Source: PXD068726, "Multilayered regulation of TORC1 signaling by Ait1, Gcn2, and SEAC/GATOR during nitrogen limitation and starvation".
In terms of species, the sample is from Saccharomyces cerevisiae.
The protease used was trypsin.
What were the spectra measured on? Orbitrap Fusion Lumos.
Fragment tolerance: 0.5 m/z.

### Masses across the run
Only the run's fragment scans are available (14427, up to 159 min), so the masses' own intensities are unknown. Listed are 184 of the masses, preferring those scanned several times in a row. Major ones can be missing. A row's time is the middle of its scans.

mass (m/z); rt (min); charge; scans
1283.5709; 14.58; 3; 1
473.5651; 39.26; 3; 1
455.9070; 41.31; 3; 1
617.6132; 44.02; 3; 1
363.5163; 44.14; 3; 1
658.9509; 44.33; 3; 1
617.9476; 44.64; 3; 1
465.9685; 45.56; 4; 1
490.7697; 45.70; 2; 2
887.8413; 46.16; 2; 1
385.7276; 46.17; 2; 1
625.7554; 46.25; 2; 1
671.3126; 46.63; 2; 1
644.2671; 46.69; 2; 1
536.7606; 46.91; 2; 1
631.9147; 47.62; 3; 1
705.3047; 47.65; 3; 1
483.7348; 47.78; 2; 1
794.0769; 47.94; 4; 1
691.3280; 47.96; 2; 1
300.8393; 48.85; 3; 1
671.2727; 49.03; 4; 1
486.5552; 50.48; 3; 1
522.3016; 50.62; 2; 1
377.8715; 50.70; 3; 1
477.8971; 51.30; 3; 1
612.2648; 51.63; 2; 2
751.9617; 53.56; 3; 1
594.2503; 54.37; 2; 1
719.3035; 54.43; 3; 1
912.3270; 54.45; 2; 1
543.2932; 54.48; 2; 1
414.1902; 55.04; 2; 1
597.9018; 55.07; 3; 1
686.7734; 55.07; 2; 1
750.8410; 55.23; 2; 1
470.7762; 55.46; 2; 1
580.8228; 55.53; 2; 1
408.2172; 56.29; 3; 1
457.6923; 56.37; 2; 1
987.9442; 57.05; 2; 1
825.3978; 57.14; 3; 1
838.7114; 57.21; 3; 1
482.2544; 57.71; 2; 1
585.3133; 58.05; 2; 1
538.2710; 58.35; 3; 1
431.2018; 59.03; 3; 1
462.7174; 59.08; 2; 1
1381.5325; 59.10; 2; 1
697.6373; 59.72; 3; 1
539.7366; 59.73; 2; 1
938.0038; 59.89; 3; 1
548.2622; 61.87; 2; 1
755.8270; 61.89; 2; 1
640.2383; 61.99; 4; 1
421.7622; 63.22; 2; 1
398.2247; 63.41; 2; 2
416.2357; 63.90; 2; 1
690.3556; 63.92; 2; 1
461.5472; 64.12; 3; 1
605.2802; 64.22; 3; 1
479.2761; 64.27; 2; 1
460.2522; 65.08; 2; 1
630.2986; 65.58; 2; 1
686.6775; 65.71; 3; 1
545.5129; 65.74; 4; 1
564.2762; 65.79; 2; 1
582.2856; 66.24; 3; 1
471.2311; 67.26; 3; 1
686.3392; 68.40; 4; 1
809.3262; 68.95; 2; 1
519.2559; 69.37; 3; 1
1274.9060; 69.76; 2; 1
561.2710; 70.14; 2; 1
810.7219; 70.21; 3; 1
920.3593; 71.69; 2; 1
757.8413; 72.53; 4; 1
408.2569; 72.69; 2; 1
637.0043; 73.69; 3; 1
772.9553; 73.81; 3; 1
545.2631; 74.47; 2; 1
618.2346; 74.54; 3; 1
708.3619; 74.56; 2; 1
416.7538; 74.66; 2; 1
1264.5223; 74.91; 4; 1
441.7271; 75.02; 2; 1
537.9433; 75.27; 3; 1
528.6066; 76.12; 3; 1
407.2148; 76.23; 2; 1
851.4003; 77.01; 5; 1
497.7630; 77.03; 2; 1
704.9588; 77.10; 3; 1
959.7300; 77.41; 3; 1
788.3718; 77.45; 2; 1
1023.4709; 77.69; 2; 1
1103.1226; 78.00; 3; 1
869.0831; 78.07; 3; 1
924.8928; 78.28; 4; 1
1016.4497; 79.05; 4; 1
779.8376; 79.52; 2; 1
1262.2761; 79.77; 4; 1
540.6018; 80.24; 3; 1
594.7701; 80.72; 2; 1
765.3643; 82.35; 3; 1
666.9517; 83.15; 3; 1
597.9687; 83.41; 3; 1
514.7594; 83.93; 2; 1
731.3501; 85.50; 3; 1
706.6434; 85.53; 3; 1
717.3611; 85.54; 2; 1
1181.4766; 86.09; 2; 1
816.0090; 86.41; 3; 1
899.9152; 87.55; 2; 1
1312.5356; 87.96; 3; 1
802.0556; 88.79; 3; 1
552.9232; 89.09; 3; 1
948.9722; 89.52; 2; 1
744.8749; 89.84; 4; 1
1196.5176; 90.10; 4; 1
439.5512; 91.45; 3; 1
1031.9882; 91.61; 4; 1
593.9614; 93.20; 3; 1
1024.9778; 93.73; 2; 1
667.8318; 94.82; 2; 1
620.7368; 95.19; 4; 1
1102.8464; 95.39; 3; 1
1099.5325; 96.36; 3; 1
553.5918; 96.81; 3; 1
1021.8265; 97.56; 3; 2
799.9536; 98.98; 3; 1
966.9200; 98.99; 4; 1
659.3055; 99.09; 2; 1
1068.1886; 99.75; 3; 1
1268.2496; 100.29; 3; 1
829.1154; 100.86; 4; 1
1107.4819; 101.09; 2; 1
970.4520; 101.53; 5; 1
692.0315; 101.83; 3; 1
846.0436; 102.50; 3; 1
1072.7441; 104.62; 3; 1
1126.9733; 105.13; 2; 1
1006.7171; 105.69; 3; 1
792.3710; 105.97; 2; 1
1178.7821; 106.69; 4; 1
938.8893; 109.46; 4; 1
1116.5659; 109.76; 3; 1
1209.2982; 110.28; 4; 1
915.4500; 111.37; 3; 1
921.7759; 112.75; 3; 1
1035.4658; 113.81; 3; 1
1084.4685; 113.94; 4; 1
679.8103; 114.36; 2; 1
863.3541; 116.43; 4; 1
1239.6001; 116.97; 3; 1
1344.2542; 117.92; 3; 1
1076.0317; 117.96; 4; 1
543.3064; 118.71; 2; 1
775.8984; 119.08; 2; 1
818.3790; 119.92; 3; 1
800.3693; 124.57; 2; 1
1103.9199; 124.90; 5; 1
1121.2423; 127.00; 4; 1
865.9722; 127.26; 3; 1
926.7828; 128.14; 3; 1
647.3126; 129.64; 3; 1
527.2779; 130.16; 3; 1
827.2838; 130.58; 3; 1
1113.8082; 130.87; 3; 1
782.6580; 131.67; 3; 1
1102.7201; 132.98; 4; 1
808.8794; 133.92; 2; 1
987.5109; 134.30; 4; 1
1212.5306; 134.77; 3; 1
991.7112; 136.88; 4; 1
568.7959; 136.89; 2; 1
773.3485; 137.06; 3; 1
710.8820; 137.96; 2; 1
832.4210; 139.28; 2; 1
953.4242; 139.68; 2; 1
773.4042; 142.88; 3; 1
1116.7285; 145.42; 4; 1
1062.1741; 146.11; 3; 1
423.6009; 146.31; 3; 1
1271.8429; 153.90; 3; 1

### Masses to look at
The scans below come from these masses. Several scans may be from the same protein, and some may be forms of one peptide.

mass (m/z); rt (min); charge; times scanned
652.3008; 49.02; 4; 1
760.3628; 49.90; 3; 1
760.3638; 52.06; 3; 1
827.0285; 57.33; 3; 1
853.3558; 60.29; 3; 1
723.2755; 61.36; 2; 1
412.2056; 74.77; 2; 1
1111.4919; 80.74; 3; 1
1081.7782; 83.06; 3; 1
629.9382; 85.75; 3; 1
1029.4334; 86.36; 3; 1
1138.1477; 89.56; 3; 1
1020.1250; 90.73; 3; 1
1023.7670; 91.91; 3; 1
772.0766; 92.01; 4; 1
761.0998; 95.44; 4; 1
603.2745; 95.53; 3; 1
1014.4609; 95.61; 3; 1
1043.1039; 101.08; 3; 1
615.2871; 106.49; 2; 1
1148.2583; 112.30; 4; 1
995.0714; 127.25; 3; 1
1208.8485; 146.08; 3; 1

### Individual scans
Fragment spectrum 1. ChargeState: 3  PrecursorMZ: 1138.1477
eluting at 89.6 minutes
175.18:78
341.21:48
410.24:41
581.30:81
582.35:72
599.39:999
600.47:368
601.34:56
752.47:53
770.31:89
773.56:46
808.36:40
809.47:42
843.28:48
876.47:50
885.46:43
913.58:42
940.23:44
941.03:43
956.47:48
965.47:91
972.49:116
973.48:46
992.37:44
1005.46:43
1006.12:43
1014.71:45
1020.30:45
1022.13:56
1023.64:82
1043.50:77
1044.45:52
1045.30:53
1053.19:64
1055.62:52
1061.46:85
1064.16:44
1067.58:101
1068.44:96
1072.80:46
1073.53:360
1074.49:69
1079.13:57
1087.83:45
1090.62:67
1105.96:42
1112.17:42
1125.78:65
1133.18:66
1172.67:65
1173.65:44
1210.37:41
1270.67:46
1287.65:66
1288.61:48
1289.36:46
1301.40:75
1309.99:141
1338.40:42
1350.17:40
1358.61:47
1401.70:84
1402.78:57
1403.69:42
Hits:
#1 AIRS[+79.9663]GNEEES[+79.9663]GNEQVNHNDEAEEDPLLTR: secure, 99%
Source protein: Palmitoyltransferase AKR1 (AKR1, P39010)
Matched peaks: y1 (175.18), b3 (341.21), b4-H3PO4 (410.24), b6-H3PO4 (581.30), y5 (599.39), y5 13C (600.47), y13²⁺ (770.31), b7 (808.36), y15²⁺ (876.47), b25-NH3³⁺ or b25-H2O³⁺ (965.47), y8 (972.49), y8 13C (973.48), b18-H3PO4²⁺ (1014.71), y9 (1043.50), y9 13C (1044.45), y19²⁺ (1090.62), y10 (1172.67), y10 13C (1173.65), y11-NH3 (1270.67), y11 (1287.65), y11 13C (1288.61), b23²⁺ (1350.17), y12 (1401.70), y12 13C (1402.78)

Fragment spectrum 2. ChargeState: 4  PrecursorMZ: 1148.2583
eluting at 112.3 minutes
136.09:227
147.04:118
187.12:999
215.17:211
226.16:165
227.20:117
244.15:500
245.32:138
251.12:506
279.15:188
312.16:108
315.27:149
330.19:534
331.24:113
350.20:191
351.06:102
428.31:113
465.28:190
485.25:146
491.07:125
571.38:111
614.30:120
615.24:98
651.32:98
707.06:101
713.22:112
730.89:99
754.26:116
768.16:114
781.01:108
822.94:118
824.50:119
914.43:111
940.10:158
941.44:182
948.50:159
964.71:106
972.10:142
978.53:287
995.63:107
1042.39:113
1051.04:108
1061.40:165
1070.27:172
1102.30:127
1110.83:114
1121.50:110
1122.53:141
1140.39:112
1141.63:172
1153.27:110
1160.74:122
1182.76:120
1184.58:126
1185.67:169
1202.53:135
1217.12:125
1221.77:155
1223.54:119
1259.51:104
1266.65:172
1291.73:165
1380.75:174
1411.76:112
Hits:
#1 TLDYADFADDSEEIKDEDVDHQTS[+79.9663]DLENNNNDKVEGLAPK picked at isotope +1: outside chance, 35%
#2 TLDYADFADDSEEIKDEDVDHQT[+79.9663]SDLENNNNDKVEGLAPK picked at isotope +1: outside chance, 20%
#3 TLDYADFADDS[+79.9663]EEIKDEDVDHQTSDLENNNNDKVEGLAPK picked at isotope +1: outside chance, 20%
#4 TLDY[+79.9663]ADFADDSEEIKDEDVDHQTSDLENNNNDKVEGLAPK picked at isotope +1: outside chance, 10%
The site of the modification is ambiguous.
Source protein: Vacuolar protein sorting-associated protein VTA1 (VTA1, Q06263)
Matched peaks, assuming the first: imm. Y (136.09), y1 (147.04), a2 (187.12), b2 (215.17), y2-H2O (226.16), y2 (244.15), b3-H2O (312.16), y3 (315.27), b3 (330.19), y4 (428.31), a4 (465.28), y5 (485.25), y6 (614.30), a6 (651.32), y13²⁺ (707.06), y8-NH3 (824.50), y21-H3PO4²⁺ or y31-H3PO4³⁺ (1160.74), y11 (1184.58)

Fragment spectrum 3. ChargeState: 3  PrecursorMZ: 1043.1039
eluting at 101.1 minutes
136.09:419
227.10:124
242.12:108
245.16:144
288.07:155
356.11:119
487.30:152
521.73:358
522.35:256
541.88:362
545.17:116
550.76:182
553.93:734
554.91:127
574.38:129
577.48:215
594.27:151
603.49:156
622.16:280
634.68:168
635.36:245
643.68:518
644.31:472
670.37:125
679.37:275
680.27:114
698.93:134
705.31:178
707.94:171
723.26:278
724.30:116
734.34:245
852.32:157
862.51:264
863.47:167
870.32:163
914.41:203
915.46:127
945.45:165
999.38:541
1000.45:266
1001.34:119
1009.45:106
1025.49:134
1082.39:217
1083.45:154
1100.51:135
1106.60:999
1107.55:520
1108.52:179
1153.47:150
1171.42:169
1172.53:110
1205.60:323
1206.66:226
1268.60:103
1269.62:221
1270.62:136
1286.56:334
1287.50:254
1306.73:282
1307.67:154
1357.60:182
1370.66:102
Hits:
#1 [+42.0106]-SDEEHT[+79.9663]FETADAGSSATYPM[+15.9949]QC[+57.0215]SALRK: uncertain, 45%
#2 [+42.0106]-S[+79.9663]DEEHTFETADAGSSATYPM[+15.9949]QC[+57.0215]SALRK: outside chance, 15%
#3 [+42.0106]-SDEEHTFET[+79.9663]ADAGSSATYPM[+15.9949]QC[+57.0215]SALRK: outside chance, 15%
#4 [+42.0106]-SDEEHTFETADAGSS[+79.9663]ATYPM[+15.9949]QC[+57.0215]SALRK: outside chance, 10%
The site of the modification is ambiguous.
Source protein: Eukaryotic translation initiation factor 5A-1 (HYP2, P23301)
Matched peaks, assuming the first: imm. Y (136.09), b2-H2O (227.10), b2 (245.16), b3-H2O (356.11), y4 (487.30), b9-H3PO4²⁺ (550.76), y9²⁺ (553.93), y5 (574.38), b5-H2O (622.16), b10²⁺ or y10²⁺ (635.36), b11-H3PO4²⁺ or y18³⁺ (643.68), b12-H3PO4²⁺ (679.37), b13-H3PO4²⁺ (707.94), b6-H3PO4 (723.26), b6-H3PO4 13C (724.30), y6 (734.34), y7 (862.51), y7 13C (863.47), b7-H3PO4 or b16-H2O²⁺ (870.32), b8-H3PO4 (999.38), b8-H3PO4 13C (1000.45), y8 (1009.45), b9-H3PO4 (1100.51), y9 (1106.60), y9 13C (1107.55), b10-H3PO4 (1171.42), b10-H3PO4 13C (1172.53), b22-H2O²⁺ (1268.60), y10 (1269.62), y10 13C (1270.62), b11-H3PO4 (1286.56), b11-H3PO4 13C (1287.50), b12-H3PO4 (1357.60), y11 (1370.66)

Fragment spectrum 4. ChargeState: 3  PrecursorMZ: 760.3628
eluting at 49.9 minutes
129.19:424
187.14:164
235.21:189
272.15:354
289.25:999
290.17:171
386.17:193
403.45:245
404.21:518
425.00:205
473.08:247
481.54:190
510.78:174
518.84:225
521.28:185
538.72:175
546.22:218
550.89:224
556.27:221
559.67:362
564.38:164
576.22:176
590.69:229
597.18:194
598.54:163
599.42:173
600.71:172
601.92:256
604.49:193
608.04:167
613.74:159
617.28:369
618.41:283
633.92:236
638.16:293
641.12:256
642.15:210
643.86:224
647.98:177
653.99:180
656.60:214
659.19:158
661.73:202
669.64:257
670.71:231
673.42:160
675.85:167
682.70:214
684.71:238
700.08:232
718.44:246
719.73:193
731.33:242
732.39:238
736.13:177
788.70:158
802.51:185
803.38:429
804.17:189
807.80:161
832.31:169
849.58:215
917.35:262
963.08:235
Hits:
#1 ATPHNNTINGNNNNANTIN[+0.9840]NR: uncertain, 45%
#2 ATPHNNTINGNNNNAN[+0.9840]TINNR: outside chance, 35%
#3 ATPHNNTINGNNNN[+0.9840]ANTINNR: outside chance, 5%
The site of the modification is ambiguous.
Source protein: DBF2 kinase activator protein MOB1 (MOB1, P40484)
Matched peaks, assuming the first: y2-NH3 (272.15), y2 (289.25), y3-H2O (386.17), y3 (404.21), b10²⁺ (510.78), b5 (521.28), b6-H2O (617.28), y12²⁺ (659.19), b7-H2O (718.44), y7 (803.38), b8 (849.58), y8 (917.35)

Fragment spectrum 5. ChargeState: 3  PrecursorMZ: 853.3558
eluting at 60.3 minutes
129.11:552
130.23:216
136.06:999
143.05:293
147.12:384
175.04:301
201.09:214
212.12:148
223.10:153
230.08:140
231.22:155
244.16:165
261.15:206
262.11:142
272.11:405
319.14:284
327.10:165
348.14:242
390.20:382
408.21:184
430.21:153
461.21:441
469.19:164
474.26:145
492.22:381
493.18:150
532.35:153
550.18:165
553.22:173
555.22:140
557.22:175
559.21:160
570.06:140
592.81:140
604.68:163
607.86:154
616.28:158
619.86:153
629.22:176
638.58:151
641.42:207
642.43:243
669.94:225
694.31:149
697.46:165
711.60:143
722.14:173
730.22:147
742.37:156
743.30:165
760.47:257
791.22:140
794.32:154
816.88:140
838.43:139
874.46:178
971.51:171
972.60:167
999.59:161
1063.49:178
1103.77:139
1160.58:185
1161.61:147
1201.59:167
Hits:
#1 AAEAGET[+79.9663]GAATSATEGDNNNNAAAGDK: outside chance, 35%
#2 AAEAGETGAATSAT[+79.9663]EGDNNNNAAAGDK: outside chance, 30%
#3 AAEAGETGAATS[+79.9663]ATEGDNNNNAAAGDK: outside chance, 20%
#4 AAEAGETGAAT[+79.9663]SATEGDNNNNAAAGDK: outside chance, 15%
The site of the modification is ambiguous.
Source protein: ATP-dependent RNA helicase SUB2 (SUB2, A6ZXP4)
Matched peaks, assuming the first: y1-H2O (129.11), b2 (143.05), y1 (147.12), y5²⁺ (231.22), a3 or y2-H2O (244.16), y2 (262.11), b3 (272.11), y3 (319.14), y4 (390.20), y5 (461.21), y6 (532.35), y8-H2O (742.37), y8-NH3 (743.30), y8 (760.47), b18-H3PO4²⁺ (794.32), b9 (838.43), y9 (874.46), y12 (1160.58), y12 13C (1161.61)

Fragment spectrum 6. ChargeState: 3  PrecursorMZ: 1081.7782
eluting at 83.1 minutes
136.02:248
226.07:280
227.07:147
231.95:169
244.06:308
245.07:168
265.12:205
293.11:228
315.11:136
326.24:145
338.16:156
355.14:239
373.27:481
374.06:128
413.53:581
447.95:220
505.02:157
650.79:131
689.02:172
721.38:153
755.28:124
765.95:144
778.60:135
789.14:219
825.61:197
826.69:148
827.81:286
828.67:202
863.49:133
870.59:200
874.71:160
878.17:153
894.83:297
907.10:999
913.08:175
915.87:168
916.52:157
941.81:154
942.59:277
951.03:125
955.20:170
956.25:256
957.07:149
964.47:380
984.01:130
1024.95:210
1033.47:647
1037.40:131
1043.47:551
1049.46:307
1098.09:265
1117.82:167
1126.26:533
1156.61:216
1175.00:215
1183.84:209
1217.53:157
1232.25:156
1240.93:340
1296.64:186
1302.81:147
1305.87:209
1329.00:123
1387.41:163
Hits:
#1 ENEYEDN[+0.9840]GEHDS[+79.9663]AENEQEMSPVRQLGR: favoured, 80%
#2 ENEYEDNGEHDSAENEQEMS[+79.9663]PVRQLGR picked at isotope +1: outside chance, 5%
Source protein: Seventh homolog of septin 1 (SHS1, Q07657)
Matched peaks, assuming the first: imm. Y (136.02), b2-H2O (226.07), y2 (231.95), b2 (244.06), y5²⁺ (315.11), b3-H2O (355.14), b3 (373.27), y7²⁺ (413.53), y11²⁺ (650.79), y7 (825.61), y15-H2O²⁺ (863.49), b7-NH3 (878.17), y16-H3PO4²⁺ (907.10), y16²⁺ (956.25), y17-H3PO4²⁺ (964.47), y9 (1043.47), p-H3PO4³⁺ (1049.46), y20-H3PO4²⁺ (1126.26), y20²⁺ (1175.00), y22-H3PO4²⁺ (1240.93)

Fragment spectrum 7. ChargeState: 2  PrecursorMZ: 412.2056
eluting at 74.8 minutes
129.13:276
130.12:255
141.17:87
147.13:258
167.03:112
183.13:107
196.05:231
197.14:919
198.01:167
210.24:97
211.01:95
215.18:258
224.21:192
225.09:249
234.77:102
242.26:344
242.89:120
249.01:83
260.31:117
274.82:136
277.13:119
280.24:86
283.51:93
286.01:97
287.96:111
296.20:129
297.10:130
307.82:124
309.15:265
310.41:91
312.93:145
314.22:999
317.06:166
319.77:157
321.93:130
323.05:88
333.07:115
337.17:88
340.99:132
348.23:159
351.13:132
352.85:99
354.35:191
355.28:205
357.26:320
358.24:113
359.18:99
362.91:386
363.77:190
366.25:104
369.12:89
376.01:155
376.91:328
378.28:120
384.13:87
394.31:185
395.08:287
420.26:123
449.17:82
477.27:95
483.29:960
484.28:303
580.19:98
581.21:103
Hits:
#1 ELGS[+79.9663]PLK: uncertain, 50%
Source protein: Regulatory protein SWI6 (SWI6, P09959), if the peptide is right
Matched peaks: y1-H2O (129.13), y1 (147.13), a2 (215.18), b2-H2O (225.09), y2-H2O or y5-H3PO4²⁺ (242.26), y2 (260.31), y3 (357.26), y3 13C (358.24), p-H3PO4²⁺ (362.91), b4-H3PO4 (369.12), b4-H2O (449.17), y5-H3PO4 (483.29), y5-H3PO4 13C (484.28), y5 (581.21)

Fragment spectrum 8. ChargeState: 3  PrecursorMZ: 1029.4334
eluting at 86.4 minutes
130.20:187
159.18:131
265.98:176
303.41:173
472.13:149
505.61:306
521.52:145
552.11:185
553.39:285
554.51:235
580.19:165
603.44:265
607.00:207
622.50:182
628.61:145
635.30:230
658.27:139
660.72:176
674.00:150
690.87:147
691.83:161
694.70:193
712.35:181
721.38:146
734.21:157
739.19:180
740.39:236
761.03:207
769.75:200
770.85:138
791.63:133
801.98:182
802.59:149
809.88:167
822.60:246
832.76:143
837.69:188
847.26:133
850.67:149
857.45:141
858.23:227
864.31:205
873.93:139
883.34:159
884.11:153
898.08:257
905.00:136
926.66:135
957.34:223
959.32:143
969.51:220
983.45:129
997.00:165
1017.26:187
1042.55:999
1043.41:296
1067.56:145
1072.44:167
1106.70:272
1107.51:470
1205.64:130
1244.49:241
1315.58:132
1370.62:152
Hits:
#1 S[+79.9663]DEEHTFETADAGSSATYPM[+15.9949]QC[+57.0215]SALRK picked at isotope +1: outside chance, 35%
#2 SDEEHT[+79.9663]FETADAGSSATYPM[+15.9949]QC[+57.0215]SALRK picked at isotope +1: outside chance, 5%
The site of the modification is ambiguous.
Source protein: Eukaryotic translation initiation factor 5A-1 (HYP2, P23301), if the peptide is right
Matched peaks, assuming the first: y2 (303.41), y8²⁺ (505.61), b5-H3PO4 (580.19), y10²⁺ (635.30), b12-H3PO4²⁺ (658.27), y6 (734.21), b16²⁺ (858.23), b8-H3PO4 (957.34), y9 (1106.70), b11-H3PO4 (1244.49), b12-H3PO4 (1315.58), y11 (1370.62)

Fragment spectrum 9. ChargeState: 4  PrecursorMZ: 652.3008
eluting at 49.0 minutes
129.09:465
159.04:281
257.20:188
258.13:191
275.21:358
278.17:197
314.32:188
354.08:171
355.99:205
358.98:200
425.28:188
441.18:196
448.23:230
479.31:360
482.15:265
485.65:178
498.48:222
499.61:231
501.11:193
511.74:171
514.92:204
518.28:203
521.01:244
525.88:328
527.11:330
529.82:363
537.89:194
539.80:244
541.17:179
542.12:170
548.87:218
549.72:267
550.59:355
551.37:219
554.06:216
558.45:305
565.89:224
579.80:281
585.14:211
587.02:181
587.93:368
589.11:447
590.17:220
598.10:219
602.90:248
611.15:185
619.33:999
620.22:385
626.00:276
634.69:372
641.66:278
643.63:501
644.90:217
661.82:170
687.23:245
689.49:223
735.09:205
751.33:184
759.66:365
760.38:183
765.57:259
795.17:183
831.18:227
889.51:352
Hits:
#1 AAEAGETGAATSATEGDNNNNAAAGDKK: probable, 90%
Source protein: ATP-dependent RNA helicase SUB2 (SUB2, A6ZXP4)
Matched peaks: y1-H2O (129.09), y2-H2O (257.20), y2-NH3 (258.13), y2 (275.21), y5 (518.28), y6 (589.11), y6 13C (590.17), y13²⁺ (644.90), b8 (687.23), y15²⁺ (759.66), y16²⁺ (795.17), y18²⁺ (889.51)

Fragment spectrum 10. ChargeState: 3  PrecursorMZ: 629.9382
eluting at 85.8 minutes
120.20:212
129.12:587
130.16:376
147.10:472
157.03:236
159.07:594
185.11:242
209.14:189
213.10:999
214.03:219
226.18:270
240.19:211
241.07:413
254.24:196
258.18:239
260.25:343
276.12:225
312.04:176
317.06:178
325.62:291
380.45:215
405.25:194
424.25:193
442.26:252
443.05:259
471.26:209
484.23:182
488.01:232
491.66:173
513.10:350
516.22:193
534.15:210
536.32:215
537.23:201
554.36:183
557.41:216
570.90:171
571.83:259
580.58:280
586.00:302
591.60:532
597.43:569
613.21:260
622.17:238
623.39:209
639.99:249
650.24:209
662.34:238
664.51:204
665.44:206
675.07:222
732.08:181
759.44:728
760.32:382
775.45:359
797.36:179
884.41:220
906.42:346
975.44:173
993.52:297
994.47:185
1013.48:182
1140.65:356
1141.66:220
Hits:
#1 [+42.0106]-S[+79.9663]ESNAHFSFPKEEEK: probable, 95%
Source protein: Isoleucine--tRNA ligase, cytoplasmic (ILS1, P09436)
Matched peaks: imm. F (120.20), y1-H2O (129.12), y1 (147.10), b2-H3PO4 (241.07), y2-H2O (258.18), y2 (276.12), b6-H3PO4²⁺ (325.62), y6²⁺ (380.45), y3 (405.25), b4-H3PO4 (442.26), b8²⁺ (491.66), y4-H2O or b9-H3PO4²⁺ (516.22), y4 (534.15), y9²⁺ (570.90), p-H3PO4³⁺ (597.43), b6-H3PO4 (650.24), y5 (662.34), y11²⁺ (675.07), y12²⁺ (732.08), y6 (759.44), y6 13C (760.32), y13²⁺ (775.45), b7-H3PO4 (797.36), b8-H3PO4 (884.41), y7 (906.42), y8 (993.52), y8 13C (994.47), y9 (1140.65), y9 13C (1141.66)

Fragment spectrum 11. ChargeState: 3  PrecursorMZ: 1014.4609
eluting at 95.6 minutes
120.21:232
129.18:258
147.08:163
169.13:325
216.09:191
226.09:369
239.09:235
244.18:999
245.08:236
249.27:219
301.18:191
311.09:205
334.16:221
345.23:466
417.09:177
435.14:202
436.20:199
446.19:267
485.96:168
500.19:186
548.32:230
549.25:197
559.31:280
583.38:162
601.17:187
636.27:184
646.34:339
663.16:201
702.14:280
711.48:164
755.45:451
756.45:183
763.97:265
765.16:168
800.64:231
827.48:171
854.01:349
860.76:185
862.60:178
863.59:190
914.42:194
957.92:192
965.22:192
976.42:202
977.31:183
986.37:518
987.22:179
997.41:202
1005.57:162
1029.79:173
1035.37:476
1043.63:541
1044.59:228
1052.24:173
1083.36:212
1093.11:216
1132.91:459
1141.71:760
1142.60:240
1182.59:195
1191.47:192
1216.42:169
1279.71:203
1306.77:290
Hits:
#1 ADFTNNPVNGYNESDHGRMS[+79.9663]PVLTTPK: probable, 95%
Source protein: DBF2 kinase activator protein MOB1 (MOB1, P40484)
Matched peaks: imm. F (120.21), y1-H2O (129.18), y1 (147.08), b2-H2O (169.13), y2-H2O (226.09), y2 (244.18), b3 (334.16), y3 (345.23), b4-H2O (417.09), b4 (435.14), y4 (446.19), y5 (559.31), b6-NH3 (646.34), b6 (663.16), y7 (755.45), y7 13C (756.45), y17-H2O²⁺ (997.41), y18²⁺ (1035.37), y20²⁺ (1141.71)

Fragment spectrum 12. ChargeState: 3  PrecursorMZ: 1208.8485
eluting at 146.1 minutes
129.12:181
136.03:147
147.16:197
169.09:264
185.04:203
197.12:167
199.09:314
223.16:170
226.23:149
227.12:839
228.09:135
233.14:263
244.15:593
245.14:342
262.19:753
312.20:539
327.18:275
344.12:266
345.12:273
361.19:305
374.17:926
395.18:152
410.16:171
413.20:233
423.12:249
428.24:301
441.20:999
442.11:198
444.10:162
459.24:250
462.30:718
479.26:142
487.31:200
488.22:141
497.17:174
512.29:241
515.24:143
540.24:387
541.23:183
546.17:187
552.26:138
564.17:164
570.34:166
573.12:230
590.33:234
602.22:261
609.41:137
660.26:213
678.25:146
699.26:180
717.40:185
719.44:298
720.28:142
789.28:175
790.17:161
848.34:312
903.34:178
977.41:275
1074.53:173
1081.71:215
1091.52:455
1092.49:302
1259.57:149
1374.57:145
Hits:
#1 DQTTSYEPVDEVPEFIDDADS[+79.9663]VNEEEQTVDK picked at isotope +1: probable, 85%
Source protein: Vacuolar protein sorting-associated protein VTA1 (VTA1, Q06263)
Matched peaks: y1-H2O (129.12), imm. Y (136.03), y1 (147.16), b2-NH3 (227.12), b2 (244.15), y2 (262.19), b3-H2O (327.18), b3 (345.12), y3 (361.19), b4-H2O (428.24), y4 (462.30), b5-H2O (515.24), y5 (590.33), b6-H2O (678.25), y6 (719.44), y6 13C (720.28), y7 (848.34), y8 (977.41), y9-NH3 (1074.53), y19-H3PO4²⁺ or y18²⁺ (1081.71), y9 (1091.52), y9 13C (1092.49), y11-H3PO4 (1259.57), y12-H3PO4 (1374.57)

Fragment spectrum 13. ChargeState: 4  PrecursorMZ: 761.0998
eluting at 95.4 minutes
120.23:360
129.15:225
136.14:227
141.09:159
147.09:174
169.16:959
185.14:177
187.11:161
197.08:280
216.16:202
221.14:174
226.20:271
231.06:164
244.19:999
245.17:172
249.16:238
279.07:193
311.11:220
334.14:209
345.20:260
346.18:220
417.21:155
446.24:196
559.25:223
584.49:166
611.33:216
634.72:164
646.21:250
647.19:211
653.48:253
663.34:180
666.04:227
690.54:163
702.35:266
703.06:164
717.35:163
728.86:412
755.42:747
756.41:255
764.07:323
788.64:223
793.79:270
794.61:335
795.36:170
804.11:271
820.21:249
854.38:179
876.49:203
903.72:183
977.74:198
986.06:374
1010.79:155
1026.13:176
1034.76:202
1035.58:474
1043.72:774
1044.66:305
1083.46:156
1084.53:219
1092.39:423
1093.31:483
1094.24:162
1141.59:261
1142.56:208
The same neutral mass as scan 11, at another charge and at about the same time. Shared peaks include that scan's b6, y1, y2, y3, y4, y5, y7 and y20²⁺.
Hits:
#1 ADFTNNPVNGYNESDHGRMS[+79.9663]PVLTTPK: probable, 95%
Source protein: DBF2 kinase activator protein MOB1 (MOB1, P40484)
Matched peaks: imm. F (120.23), y1-H2O (129.15), imm. Y (136.14), y1 (147.09), b2 (187.11), y2-H2O (226.20), y2 (244.19), b3 (334.14), y3 (345.20), b4-H2O (417.21), y4 (446.24), y5 (559.25), b6-NH3 (646.21), b6 (663.34), y18³⁺ (690.54), y12²⁺ (702.35), y7 (755.42), y7 13C (756.41), b15²⁺ (820.21), y24³⁺ (903.72), y18-H3PO4²⁺ or b18-H2O²⁺ (986.06), y19²⁺ (1092.39), y20²⁺ (1141.59)

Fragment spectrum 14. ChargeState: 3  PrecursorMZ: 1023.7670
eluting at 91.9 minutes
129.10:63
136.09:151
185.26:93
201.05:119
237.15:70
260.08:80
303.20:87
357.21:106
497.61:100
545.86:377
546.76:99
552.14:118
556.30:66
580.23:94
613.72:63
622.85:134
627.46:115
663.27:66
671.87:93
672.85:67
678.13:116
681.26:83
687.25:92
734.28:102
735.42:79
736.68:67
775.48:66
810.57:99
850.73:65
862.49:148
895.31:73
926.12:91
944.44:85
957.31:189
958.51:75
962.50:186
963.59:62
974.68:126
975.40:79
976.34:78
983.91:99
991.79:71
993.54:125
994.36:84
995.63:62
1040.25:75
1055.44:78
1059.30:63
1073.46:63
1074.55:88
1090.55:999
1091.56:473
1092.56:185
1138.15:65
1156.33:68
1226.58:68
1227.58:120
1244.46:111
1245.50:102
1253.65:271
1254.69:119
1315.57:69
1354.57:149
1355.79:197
Hits:
#1 S[+79.9663]DEEHTFETADAGSSATYPMQC[+57.0215]SALRK: favoured, 80%
#2 SDEEHT[+79.9663]FETADAGSSATYPMQC[+57.0215]SALRK: outside chance, 15%
#3 SDEEHTFET[+79.9663]ADAGSSATYPMQC[+57.0215]SALRK: outside chance, 5%
The site of the modification is ambiguous.
Source protein: Eukaryotic translation initiation factor 5A-1 (HYP2, P23301)
Matched peaks, assuming the first: y1-H2O (129.10), imm. Y (136.09), y2 (303.20), y9²⁺ (545.86), y5-H2O (556.30), b5-H3PO4 (580.23), b11-H3PO4²⁺ (622.85), y10²⁺ (627.46), b11²⁺ (671.87), b5 (678.13), b6-H3PO4 (681.26), b13-H3PO4²⁺ (687.25), y6 (734.28), y7 (862.49), b8-H3PO4 or y18²⁺ (957.31), y8 (993.54), y8 13C (994.36), y9-NH3 (1073.46), y9 (1090.55), y9 13C (1091.56), b9 (1156.33), b10 (1227.58), b11-H3PO4 (1244.46), b11-H3PO4 13C (1245.50), y10 (1253.65), y10 13C (1254.69), b12-H3PO4 (1315.57), y11 (1354.57)

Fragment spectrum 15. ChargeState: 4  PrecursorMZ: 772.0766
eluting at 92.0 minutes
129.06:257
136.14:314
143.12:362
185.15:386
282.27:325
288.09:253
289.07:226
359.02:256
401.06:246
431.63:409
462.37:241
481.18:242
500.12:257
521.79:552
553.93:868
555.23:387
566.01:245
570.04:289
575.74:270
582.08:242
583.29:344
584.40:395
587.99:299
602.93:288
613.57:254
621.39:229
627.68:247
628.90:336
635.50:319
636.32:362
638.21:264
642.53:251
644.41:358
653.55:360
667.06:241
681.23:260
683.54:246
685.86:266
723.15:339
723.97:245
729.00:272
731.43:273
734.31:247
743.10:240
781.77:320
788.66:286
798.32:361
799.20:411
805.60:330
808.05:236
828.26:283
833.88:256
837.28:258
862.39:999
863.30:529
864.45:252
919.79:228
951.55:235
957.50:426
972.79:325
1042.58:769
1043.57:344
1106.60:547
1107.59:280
Hits:
#1 S[+79.9663]DEEHTFETADAGSSATYPM[+15.9949]QC[+57.0215]SALRK: uncertain, 60%
#2 SDEEHTFETADAGSS[+79.9663]ATYPM[+15.9949]QC[+57.0215]SALRK: outside chance, 15%
#3 SDEEHTFETADAGS[+79.9663]SATYPM[+15.9949]QC[+57.0215]SALRK: outside chance, 10%
#4 SDEEHT[+79.9663]FETADAGSSATYPM[+15.9949]QC[+57.0215]SALRK: outside chance, 5%
The site of the modification is ambiguous.
Source protein: Eukaryotic translation initiation factor 5A-1 (HYP2, P23301)
Matched peaks, assuming the first: y1-H2O (129.06), imm. Y (136.14), b2-H3PO4 (185.15), y9²⁺ (553.93), y16³⁺ (582.08), y10²⁺ (635.50), b6-H3PO4 (681.23), y11²⁺ (685.86), y6 (734.31), y15²⁺ (837.28), y7 (862.39), y7 13C (863.30), y9 (1106.60), y9 13C (1107.59)

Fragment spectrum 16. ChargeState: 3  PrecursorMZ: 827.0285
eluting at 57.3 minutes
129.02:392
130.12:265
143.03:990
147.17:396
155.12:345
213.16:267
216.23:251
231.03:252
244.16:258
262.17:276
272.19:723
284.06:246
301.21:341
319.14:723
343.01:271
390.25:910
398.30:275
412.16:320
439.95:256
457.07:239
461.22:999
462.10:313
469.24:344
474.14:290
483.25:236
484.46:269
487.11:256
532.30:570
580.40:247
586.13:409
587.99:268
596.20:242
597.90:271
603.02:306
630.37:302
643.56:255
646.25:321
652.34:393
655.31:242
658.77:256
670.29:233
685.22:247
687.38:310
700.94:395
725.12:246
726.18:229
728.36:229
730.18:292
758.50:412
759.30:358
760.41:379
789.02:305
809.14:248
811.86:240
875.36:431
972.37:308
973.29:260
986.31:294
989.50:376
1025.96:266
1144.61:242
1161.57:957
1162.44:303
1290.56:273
Hits:
#1 AAEAGETGAATSATEGDNN[+0.9840]NNAAAGDK: favoured, 80%
#2 AAEAGETGAATSATEGDNNN[+0.9840]NAAAGDK: outside chance, 10%
#3 AAEAGETGAATSATEGDN[+0.9840]NNNAAAGDK: outside chance, 5%
The site of the modification is ambiguous.
Source protein: ATP-dependent RNA helicase SUB2 (SUB2, A6ZXP4)
Matched peaks, assuming the first: b2 (143.03), y1 (147.17), a3 or y2-H2O (244.16), y2 (262.17), b3 (272.19), y3 (319.14), y4 (390.25), y5 (461.22), y5 13C (462.10), y6 (532.30), b7 (630.37), y7 or y13²⁺ (646.25), b8 (687.38), b9 (758.50), y8 (760.41), y9 (875.36), y10 (989.50), y12 (1161.57), y12 13C (1162.44), y13 (1290.56)

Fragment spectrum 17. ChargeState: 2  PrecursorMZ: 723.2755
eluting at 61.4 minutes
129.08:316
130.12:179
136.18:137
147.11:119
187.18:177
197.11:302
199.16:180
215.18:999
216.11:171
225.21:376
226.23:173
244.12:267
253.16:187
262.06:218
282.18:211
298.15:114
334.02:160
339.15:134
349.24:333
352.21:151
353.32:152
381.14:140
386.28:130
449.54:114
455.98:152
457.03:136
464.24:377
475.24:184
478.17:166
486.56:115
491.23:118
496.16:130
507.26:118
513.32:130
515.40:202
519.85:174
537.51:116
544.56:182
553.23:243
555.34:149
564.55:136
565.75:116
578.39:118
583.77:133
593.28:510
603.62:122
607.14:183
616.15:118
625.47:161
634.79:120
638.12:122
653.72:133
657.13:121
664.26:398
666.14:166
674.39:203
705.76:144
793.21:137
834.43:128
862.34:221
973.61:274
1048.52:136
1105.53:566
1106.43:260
Hits:
#1 EIGGES[+79.9663]EAEDSDK: secure, 99%
Source protein: Vacuolar protein sorting-associated protein VTA1 (VTA1, Q06263)
Matched peaks: y1-H2O (129.08), y1 (147.11), a2 (215.18), b2-H2O (225.21), y2-H2O (244.12), y2 (262.06), b3-H2O (282.18), b4-H2O (339.15), y3 (349.24), y4 (464.24), b6-H3PO4 (555.34), y5 (593.28), y6 (664.26), p-H3PO4²⁺ (674.39), y7 (793.21), y8-H3PO4 (862.34), y10-H3PO4 (1048.52), y11-H3PO4 (1105.53), y11-H3PO4 13C (1106.43)

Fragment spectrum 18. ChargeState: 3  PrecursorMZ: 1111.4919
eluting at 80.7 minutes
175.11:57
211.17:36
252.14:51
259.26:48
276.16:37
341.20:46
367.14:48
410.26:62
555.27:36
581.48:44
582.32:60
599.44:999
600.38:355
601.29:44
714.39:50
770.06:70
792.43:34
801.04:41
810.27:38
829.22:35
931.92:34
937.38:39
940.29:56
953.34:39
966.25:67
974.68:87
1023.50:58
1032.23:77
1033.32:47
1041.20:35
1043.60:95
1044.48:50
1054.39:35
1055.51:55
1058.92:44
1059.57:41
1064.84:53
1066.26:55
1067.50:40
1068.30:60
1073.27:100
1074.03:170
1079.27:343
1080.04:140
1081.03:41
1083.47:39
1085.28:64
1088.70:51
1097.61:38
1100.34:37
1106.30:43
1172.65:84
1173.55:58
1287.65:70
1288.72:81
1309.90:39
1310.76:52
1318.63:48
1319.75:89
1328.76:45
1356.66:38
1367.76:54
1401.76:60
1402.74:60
Relative to scan 1, the neutral mass is about 79.97 Da lighter. The peaks in common include that scan's b3, y1, y5, y9, y10, y11, y12 and y13²⁺.
Hits:
#1 AIRS[+79.9663]GNEEESGNEQVNHNDEAEEDPLLTR: secure, 98%
Source protein: Palmitoyltransferase AKR1 (AKR1, P39010)
Matched peaks: y1 (175.11), y2-NH3 (259.26), y2 (276.16), b3 (341.20), b4-H3PO4 (410.26), y5 (599.44), y5 13C (600.38), y6 (714.39), y13²⁺ (770.06), b8 (937.38), b18-H3PO4²⁺ (974.68), b18²⁺ (1023.50), b19-H3PO4²⁺ (1032.23), y9 (1043.60), y9 13C (1044.48), b10-H3PO4 (1055.51), p-H3PO4³⁺ (1079.27), y10 (1172.65), y10 13C (1173.55), y11 (1287.65), y12 (1401.76), y12 13C (1402.74)

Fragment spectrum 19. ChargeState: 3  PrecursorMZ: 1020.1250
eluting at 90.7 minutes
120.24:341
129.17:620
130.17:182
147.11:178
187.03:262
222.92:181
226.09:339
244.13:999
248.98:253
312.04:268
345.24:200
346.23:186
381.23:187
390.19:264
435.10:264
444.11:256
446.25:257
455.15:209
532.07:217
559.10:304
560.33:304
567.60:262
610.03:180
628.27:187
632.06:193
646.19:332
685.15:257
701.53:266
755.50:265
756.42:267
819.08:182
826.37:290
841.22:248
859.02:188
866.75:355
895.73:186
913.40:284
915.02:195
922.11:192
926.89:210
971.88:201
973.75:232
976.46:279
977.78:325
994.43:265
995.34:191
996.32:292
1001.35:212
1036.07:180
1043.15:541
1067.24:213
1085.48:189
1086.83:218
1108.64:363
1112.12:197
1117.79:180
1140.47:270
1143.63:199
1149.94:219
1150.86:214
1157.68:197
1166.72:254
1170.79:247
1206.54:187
Against scan 13, the neutral mass is about 16.98 Da heavier. The peaks in common include scan 13's b2, y1, y2, y3, y4 and y7. Shifted by that mass, divided by the ion's charge: scan 13's y20²⁺ to 1149.94.
Hits:
#1 ADFTNNPVN[+0.9840]GYNESDHGRM[+15.9949]S[+79.9663]PVLTTPK: favoured, 80%
#2 ADFTNNPVNGYN[+0.9840]ESDHGRM[+15.9949]S[+79.9663]PVLTTPK: outside chance, 5%
Source protein: DBF2 kinase activator protein MOB1 (MOB1, P40484)
Matched peaks, assuming the first: imm. F (120.24), y1 (147.11), b2 (187.03), y2-H2O (226.09), y2 (244.13), y3 (345.24), b4 (435.10), y4 (446.25), b6-NH3 (646.19), y7 (755.50), y18²⁺ (1043.15), b20-H2O²⁺ (1143.63), y20²⁺ (1149.94), y22-H3PO4²⁺ (1206.54)

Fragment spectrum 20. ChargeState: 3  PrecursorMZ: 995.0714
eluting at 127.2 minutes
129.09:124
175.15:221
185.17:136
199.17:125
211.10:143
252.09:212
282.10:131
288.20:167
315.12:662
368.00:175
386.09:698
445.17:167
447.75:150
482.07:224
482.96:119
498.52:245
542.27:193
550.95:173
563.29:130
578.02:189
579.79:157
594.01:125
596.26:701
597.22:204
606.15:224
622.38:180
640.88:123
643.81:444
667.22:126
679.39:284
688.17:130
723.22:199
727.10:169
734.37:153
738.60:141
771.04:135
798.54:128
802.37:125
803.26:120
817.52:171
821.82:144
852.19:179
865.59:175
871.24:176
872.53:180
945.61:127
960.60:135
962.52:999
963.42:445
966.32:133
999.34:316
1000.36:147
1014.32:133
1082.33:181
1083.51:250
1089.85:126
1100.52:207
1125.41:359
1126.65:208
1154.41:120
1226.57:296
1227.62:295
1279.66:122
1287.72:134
Hits:
#1 [+42.0106]-S[+79.9663]DEEHTFETADAGSSATYPMQC[+57.0215]SALR: probable, 85%
#2 [+42.0106]-SDEEHT[+79.9663]FETADAGSSATYPMQC[+57.0215]SALR: outside chance, 15%
The site of the modification is ambiguous.
Source protein: Eukaryotic translation initiation factor 5A-1 (HYP2, P23301)
Matched peaks, assuming the first: y1 (175.15), y2 (288.20), b9-H3PO4²⁺ (550.95), y9²⁺ (563.29), y5 (606.15), b11-H3PO4²⁺ (643.81), b12-H3PO4²⁺ (679.39), b6-H3PO4 (723.22), y6 (734.37), y7 (865.59), b8-H3PO4 (999.34), b8-H3PO4 13C (1000.36), y20²⁺ (1082.33), b9-H3PO4 (1100.52), y9 or b20²⁺ (1125.41), y10 (1226.57), y11-H2O (1279.66)

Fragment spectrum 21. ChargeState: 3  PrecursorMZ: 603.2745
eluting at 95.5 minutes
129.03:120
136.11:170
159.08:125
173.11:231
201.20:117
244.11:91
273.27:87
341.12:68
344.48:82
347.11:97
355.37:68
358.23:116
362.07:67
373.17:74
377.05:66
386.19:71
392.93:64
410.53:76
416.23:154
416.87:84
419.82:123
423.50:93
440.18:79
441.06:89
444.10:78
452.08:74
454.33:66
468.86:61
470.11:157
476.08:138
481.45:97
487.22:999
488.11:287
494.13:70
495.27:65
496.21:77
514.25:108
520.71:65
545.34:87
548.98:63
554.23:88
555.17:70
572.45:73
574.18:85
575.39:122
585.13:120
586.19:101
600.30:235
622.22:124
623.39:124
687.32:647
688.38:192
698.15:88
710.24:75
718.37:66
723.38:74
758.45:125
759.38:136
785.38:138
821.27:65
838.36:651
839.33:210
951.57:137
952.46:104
Hits:
#1 KNDTYTDLASIAS[+79.9663]GRD picked at isotope +1: secure, 99%
Source protein: Seventh homolog of septin 1 (SHS1, Q07657)
Matched peaks: imm. Y (136.11), y3 (347.11), b3 (358.23), y4-H3PO4 (416.23), b7²⁺ or y8-H2O²⁺ (419.82), y5-H3PO4 (487.22), y5-H3PO4 13C (488.11), y4-H2O (496.21), y4 (514.25), y5 (585.13), y6-H3PO4 (600.30), b5 (622.22), y7-H3PO4 (687.32), y7-H3PO4 13C (688.38), y6 (698.15), b14-H3PO4²⁺ (710.24), b6 (723.38), y8-H3PO4 (758.45), b14²⁺ (759.38), y7 (785.38), b7-NH3 (821.27), b7 (838.36), b7 13C (839.33), b8 (951.57), b8 13C (952.46)

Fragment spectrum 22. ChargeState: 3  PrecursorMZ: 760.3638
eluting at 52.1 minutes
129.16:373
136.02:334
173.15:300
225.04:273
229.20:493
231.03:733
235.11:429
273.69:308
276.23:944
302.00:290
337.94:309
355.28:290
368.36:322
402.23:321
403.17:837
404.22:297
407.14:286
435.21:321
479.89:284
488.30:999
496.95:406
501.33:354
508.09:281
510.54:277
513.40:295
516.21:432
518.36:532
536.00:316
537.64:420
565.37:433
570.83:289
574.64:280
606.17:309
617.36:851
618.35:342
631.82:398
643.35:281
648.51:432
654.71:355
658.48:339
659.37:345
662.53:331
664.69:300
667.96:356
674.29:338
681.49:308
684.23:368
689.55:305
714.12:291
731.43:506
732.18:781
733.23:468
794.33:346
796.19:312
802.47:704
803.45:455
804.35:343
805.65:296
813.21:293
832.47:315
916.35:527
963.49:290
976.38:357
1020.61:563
Hits:
#1 ATPHNNTINGNNN[+0.9840]NANTINNR: outside chance, 35%
#2 ATPHNNTINGNN[+0.9840]NNANTINNR: outside chance, 20%
#3 ATPHNNTINGN[+0.9840]NNNANTINNR: outside chance, 15%
#4 ATPHNNTIN[+0.9840]GNNNNANTINNR: outside chance, 10%
The site of the modification is ambiguous.
Source protein: DBF2 kinase activator protein MOB1 (MOB1, P40484), if the peptide is right
Matched peaks, assuming the first: b2 (173.15), y3 (403.17), y3 13C (404.22), b4 (407.14), b10²⁺ (510.54), y4 (516.21), y5 (617.36), y5 13C (618.35), y6 (731.43), y7 (802.47), y7 13C (803.45), y8 (916.35), b9 (963.49), b10 (1020.61)

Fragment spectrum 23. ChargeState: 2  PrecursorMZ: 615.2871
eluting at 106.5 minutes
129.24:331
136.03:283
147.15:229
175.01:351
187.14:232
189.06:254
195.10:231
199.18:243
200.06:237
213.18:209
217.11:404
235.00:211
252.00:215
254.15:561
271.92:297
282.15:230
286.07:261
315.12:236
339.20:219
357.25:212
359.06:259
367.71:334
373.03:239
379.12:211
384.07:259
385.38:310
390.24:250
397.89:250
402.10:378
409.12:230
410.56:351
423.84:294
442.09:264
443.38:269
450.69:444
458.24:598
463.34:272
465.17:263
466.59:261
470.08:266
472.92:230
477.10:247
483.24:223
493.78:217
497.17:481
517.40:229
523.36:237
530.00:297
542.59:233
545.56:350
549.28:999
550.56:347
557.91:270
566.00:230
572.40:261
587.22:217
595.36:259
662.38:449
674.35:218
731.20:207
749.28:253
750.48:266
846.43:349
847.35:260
Hits:
#1 SES[+79.9663]PSIFLNR: secure, 98%
Source protein: Elongin-A (ELA1, P53861)
Matched peaks: y1 (175.01), a2 (189.06), b2 (217.11), b3-H3PO4 (286.07), b3 (384.07), y3 (402.10), y7²⁺ (423.84), y8-H3PO4²⁺ (458.24), b5-H3PO4 (470.08), y4 (549.28), y5 (662.38), y6 (749.28), y7 (846.43)

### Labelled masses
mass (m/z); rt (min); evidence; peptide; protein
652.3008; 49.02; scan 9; AAEAGETGAATSATEGDNNNNAAAGDKK; SUB2
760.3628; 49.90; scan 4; ATPHNNTINGNNNNANTIN[+0.9840]NR (site uncertain); MOB1
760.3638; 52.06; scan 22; ATPHNNTINGNNN[+0.9840]NANTINNR (only a guess); MOB1, if the peptide is right
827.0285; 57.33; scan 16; AAEAGETGAATSATEGDNN[+0.9840]NNAAAGDK (site uncertain); SUB2
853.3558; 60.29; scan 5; AAEAGET[+79.9663]GAATSATEGDNNNNAAAGDK (site uncertain); SUB2
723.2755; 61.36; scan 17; EIGGES[+79.9663]EAEDSDK; VTA1
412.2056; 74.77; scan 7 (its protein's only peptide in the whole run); ELGS[+79.9663]PLK (uncertain); SWI6, if the peptide is right (rests on one peptide)
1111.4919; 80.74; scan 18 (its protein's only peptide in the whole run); AIRS[+79.9663]GNEEESGNEQVNHNDEAEEDPLLTR; AKR1 (rests on one peptide)
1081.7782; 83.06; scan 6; ENEYEDN[+0.9840]GEHDS[+79.9663]AENEQEMSPVRQLGR (modification uncertain); SHS1
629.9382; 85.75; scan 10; [+42.0106]-S[+79.9663]ESNAHFSFPKEEEK; ILS1
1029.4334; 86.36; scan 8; S[+79.9663]DEEHTFETADAGSSATYPM[+15.9949]QC[+57.0215]SALRK picked at isotope +1 (only a guess); HYP2, if the peptide is right
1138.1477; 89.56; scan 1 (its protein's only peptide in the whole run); AIRS[+79.9663]GNEEES[+79.9663]GNEQVNHNDEAEEDPLLTR; AKR1 (rests on one peptide)
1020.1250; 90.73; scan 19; ADFTNNPVN[+0.9840]GYNESDHGRM[+15.9949]S[+79.9663]PVLTTPK (uncertain); MOB1
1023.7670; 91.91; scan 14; S[+79.9663]DEEHTFETADAGSSATYPMQC[+57.0215]SALRK (site uncertain); HYP2
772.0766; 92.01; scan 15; S[+79.9663]DEEHTFETADAGSSATYPM[+15.9949]QC[+57.0215]SALRK (site uncertain); HYP2
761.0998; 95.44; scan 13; ADFTNNPVNGYNESDHGRMS[+79.9663]PVLTTPK; MOB1
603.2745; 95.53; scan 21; KNDTYTDLASIAS[+79.9663]GRD picked at isotope +1; SHS1
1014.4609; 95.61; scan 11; ADFTNNPVNGYNESDHGRMS[+79.9663]PVLTTPK; MOB1
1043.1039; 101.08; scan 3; [+42.0106]-SDEEHT[+79.9663]FETADAGSSATYPM[+15.9949]QC[+57.0215]SALRK (site uncertain); HYP2
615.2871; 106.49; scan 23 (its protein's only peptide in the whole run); SES[+79.9663]PSIFLNR; ELA1 (rests on one peptide)
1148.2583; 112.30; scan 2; TLDYADFADDSEEIKDEDVDHQTS[+79.9663]DLENNNNDKVEGLAPK picked at isotope +1 (site uncertain); VTA1
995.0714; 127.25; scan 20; [+42.0106]-S[+79.9663]DEEHTFETADAGSSATYPMQC[+57.0215]SALR (site uncertain); HYP2
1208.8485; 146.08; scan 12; DQTTSYEPVDEVPEFIDDADS[+79.9663]VNEEEQTVDK picked at isotope +1; VTA1

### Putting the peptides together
- Scans 2, 12 and 17: 3 peptides of Vacuolar protein sorting-associated protein VTA1 (VTA1, Q06263). These scans cover residues 62-74 and 173-243 of its 330 residues.
- Scans 3, 14, 15 and 20: 2 peptides of Eukaryotic translation initiation factor 5A-1 (HYP2, P23301). These scans cover residues 2-28 of its 157 residues. Scan 8 may belong here too.
- Scans 4, 11, 13 and 19: 2 peptides of DBF2 kinase activator protein MOB1 (MOB1, P40484). These scans cover residues 40-87 of its 314 residues. Scan 22 may belong here too.
- Scans 5, 9 and 16: 2 peptides of ATP-dependent RNA helicase SUB2 (SUB2, A6ZXP4). These scans cover residues 26-53 of its 446 residues.
- Scans 6 and 21: 2 peptides of Seventh homolog of septin 1 (SHS1, Q07657). These scans cover residues 397-423 and 536-551 of its 551 residues.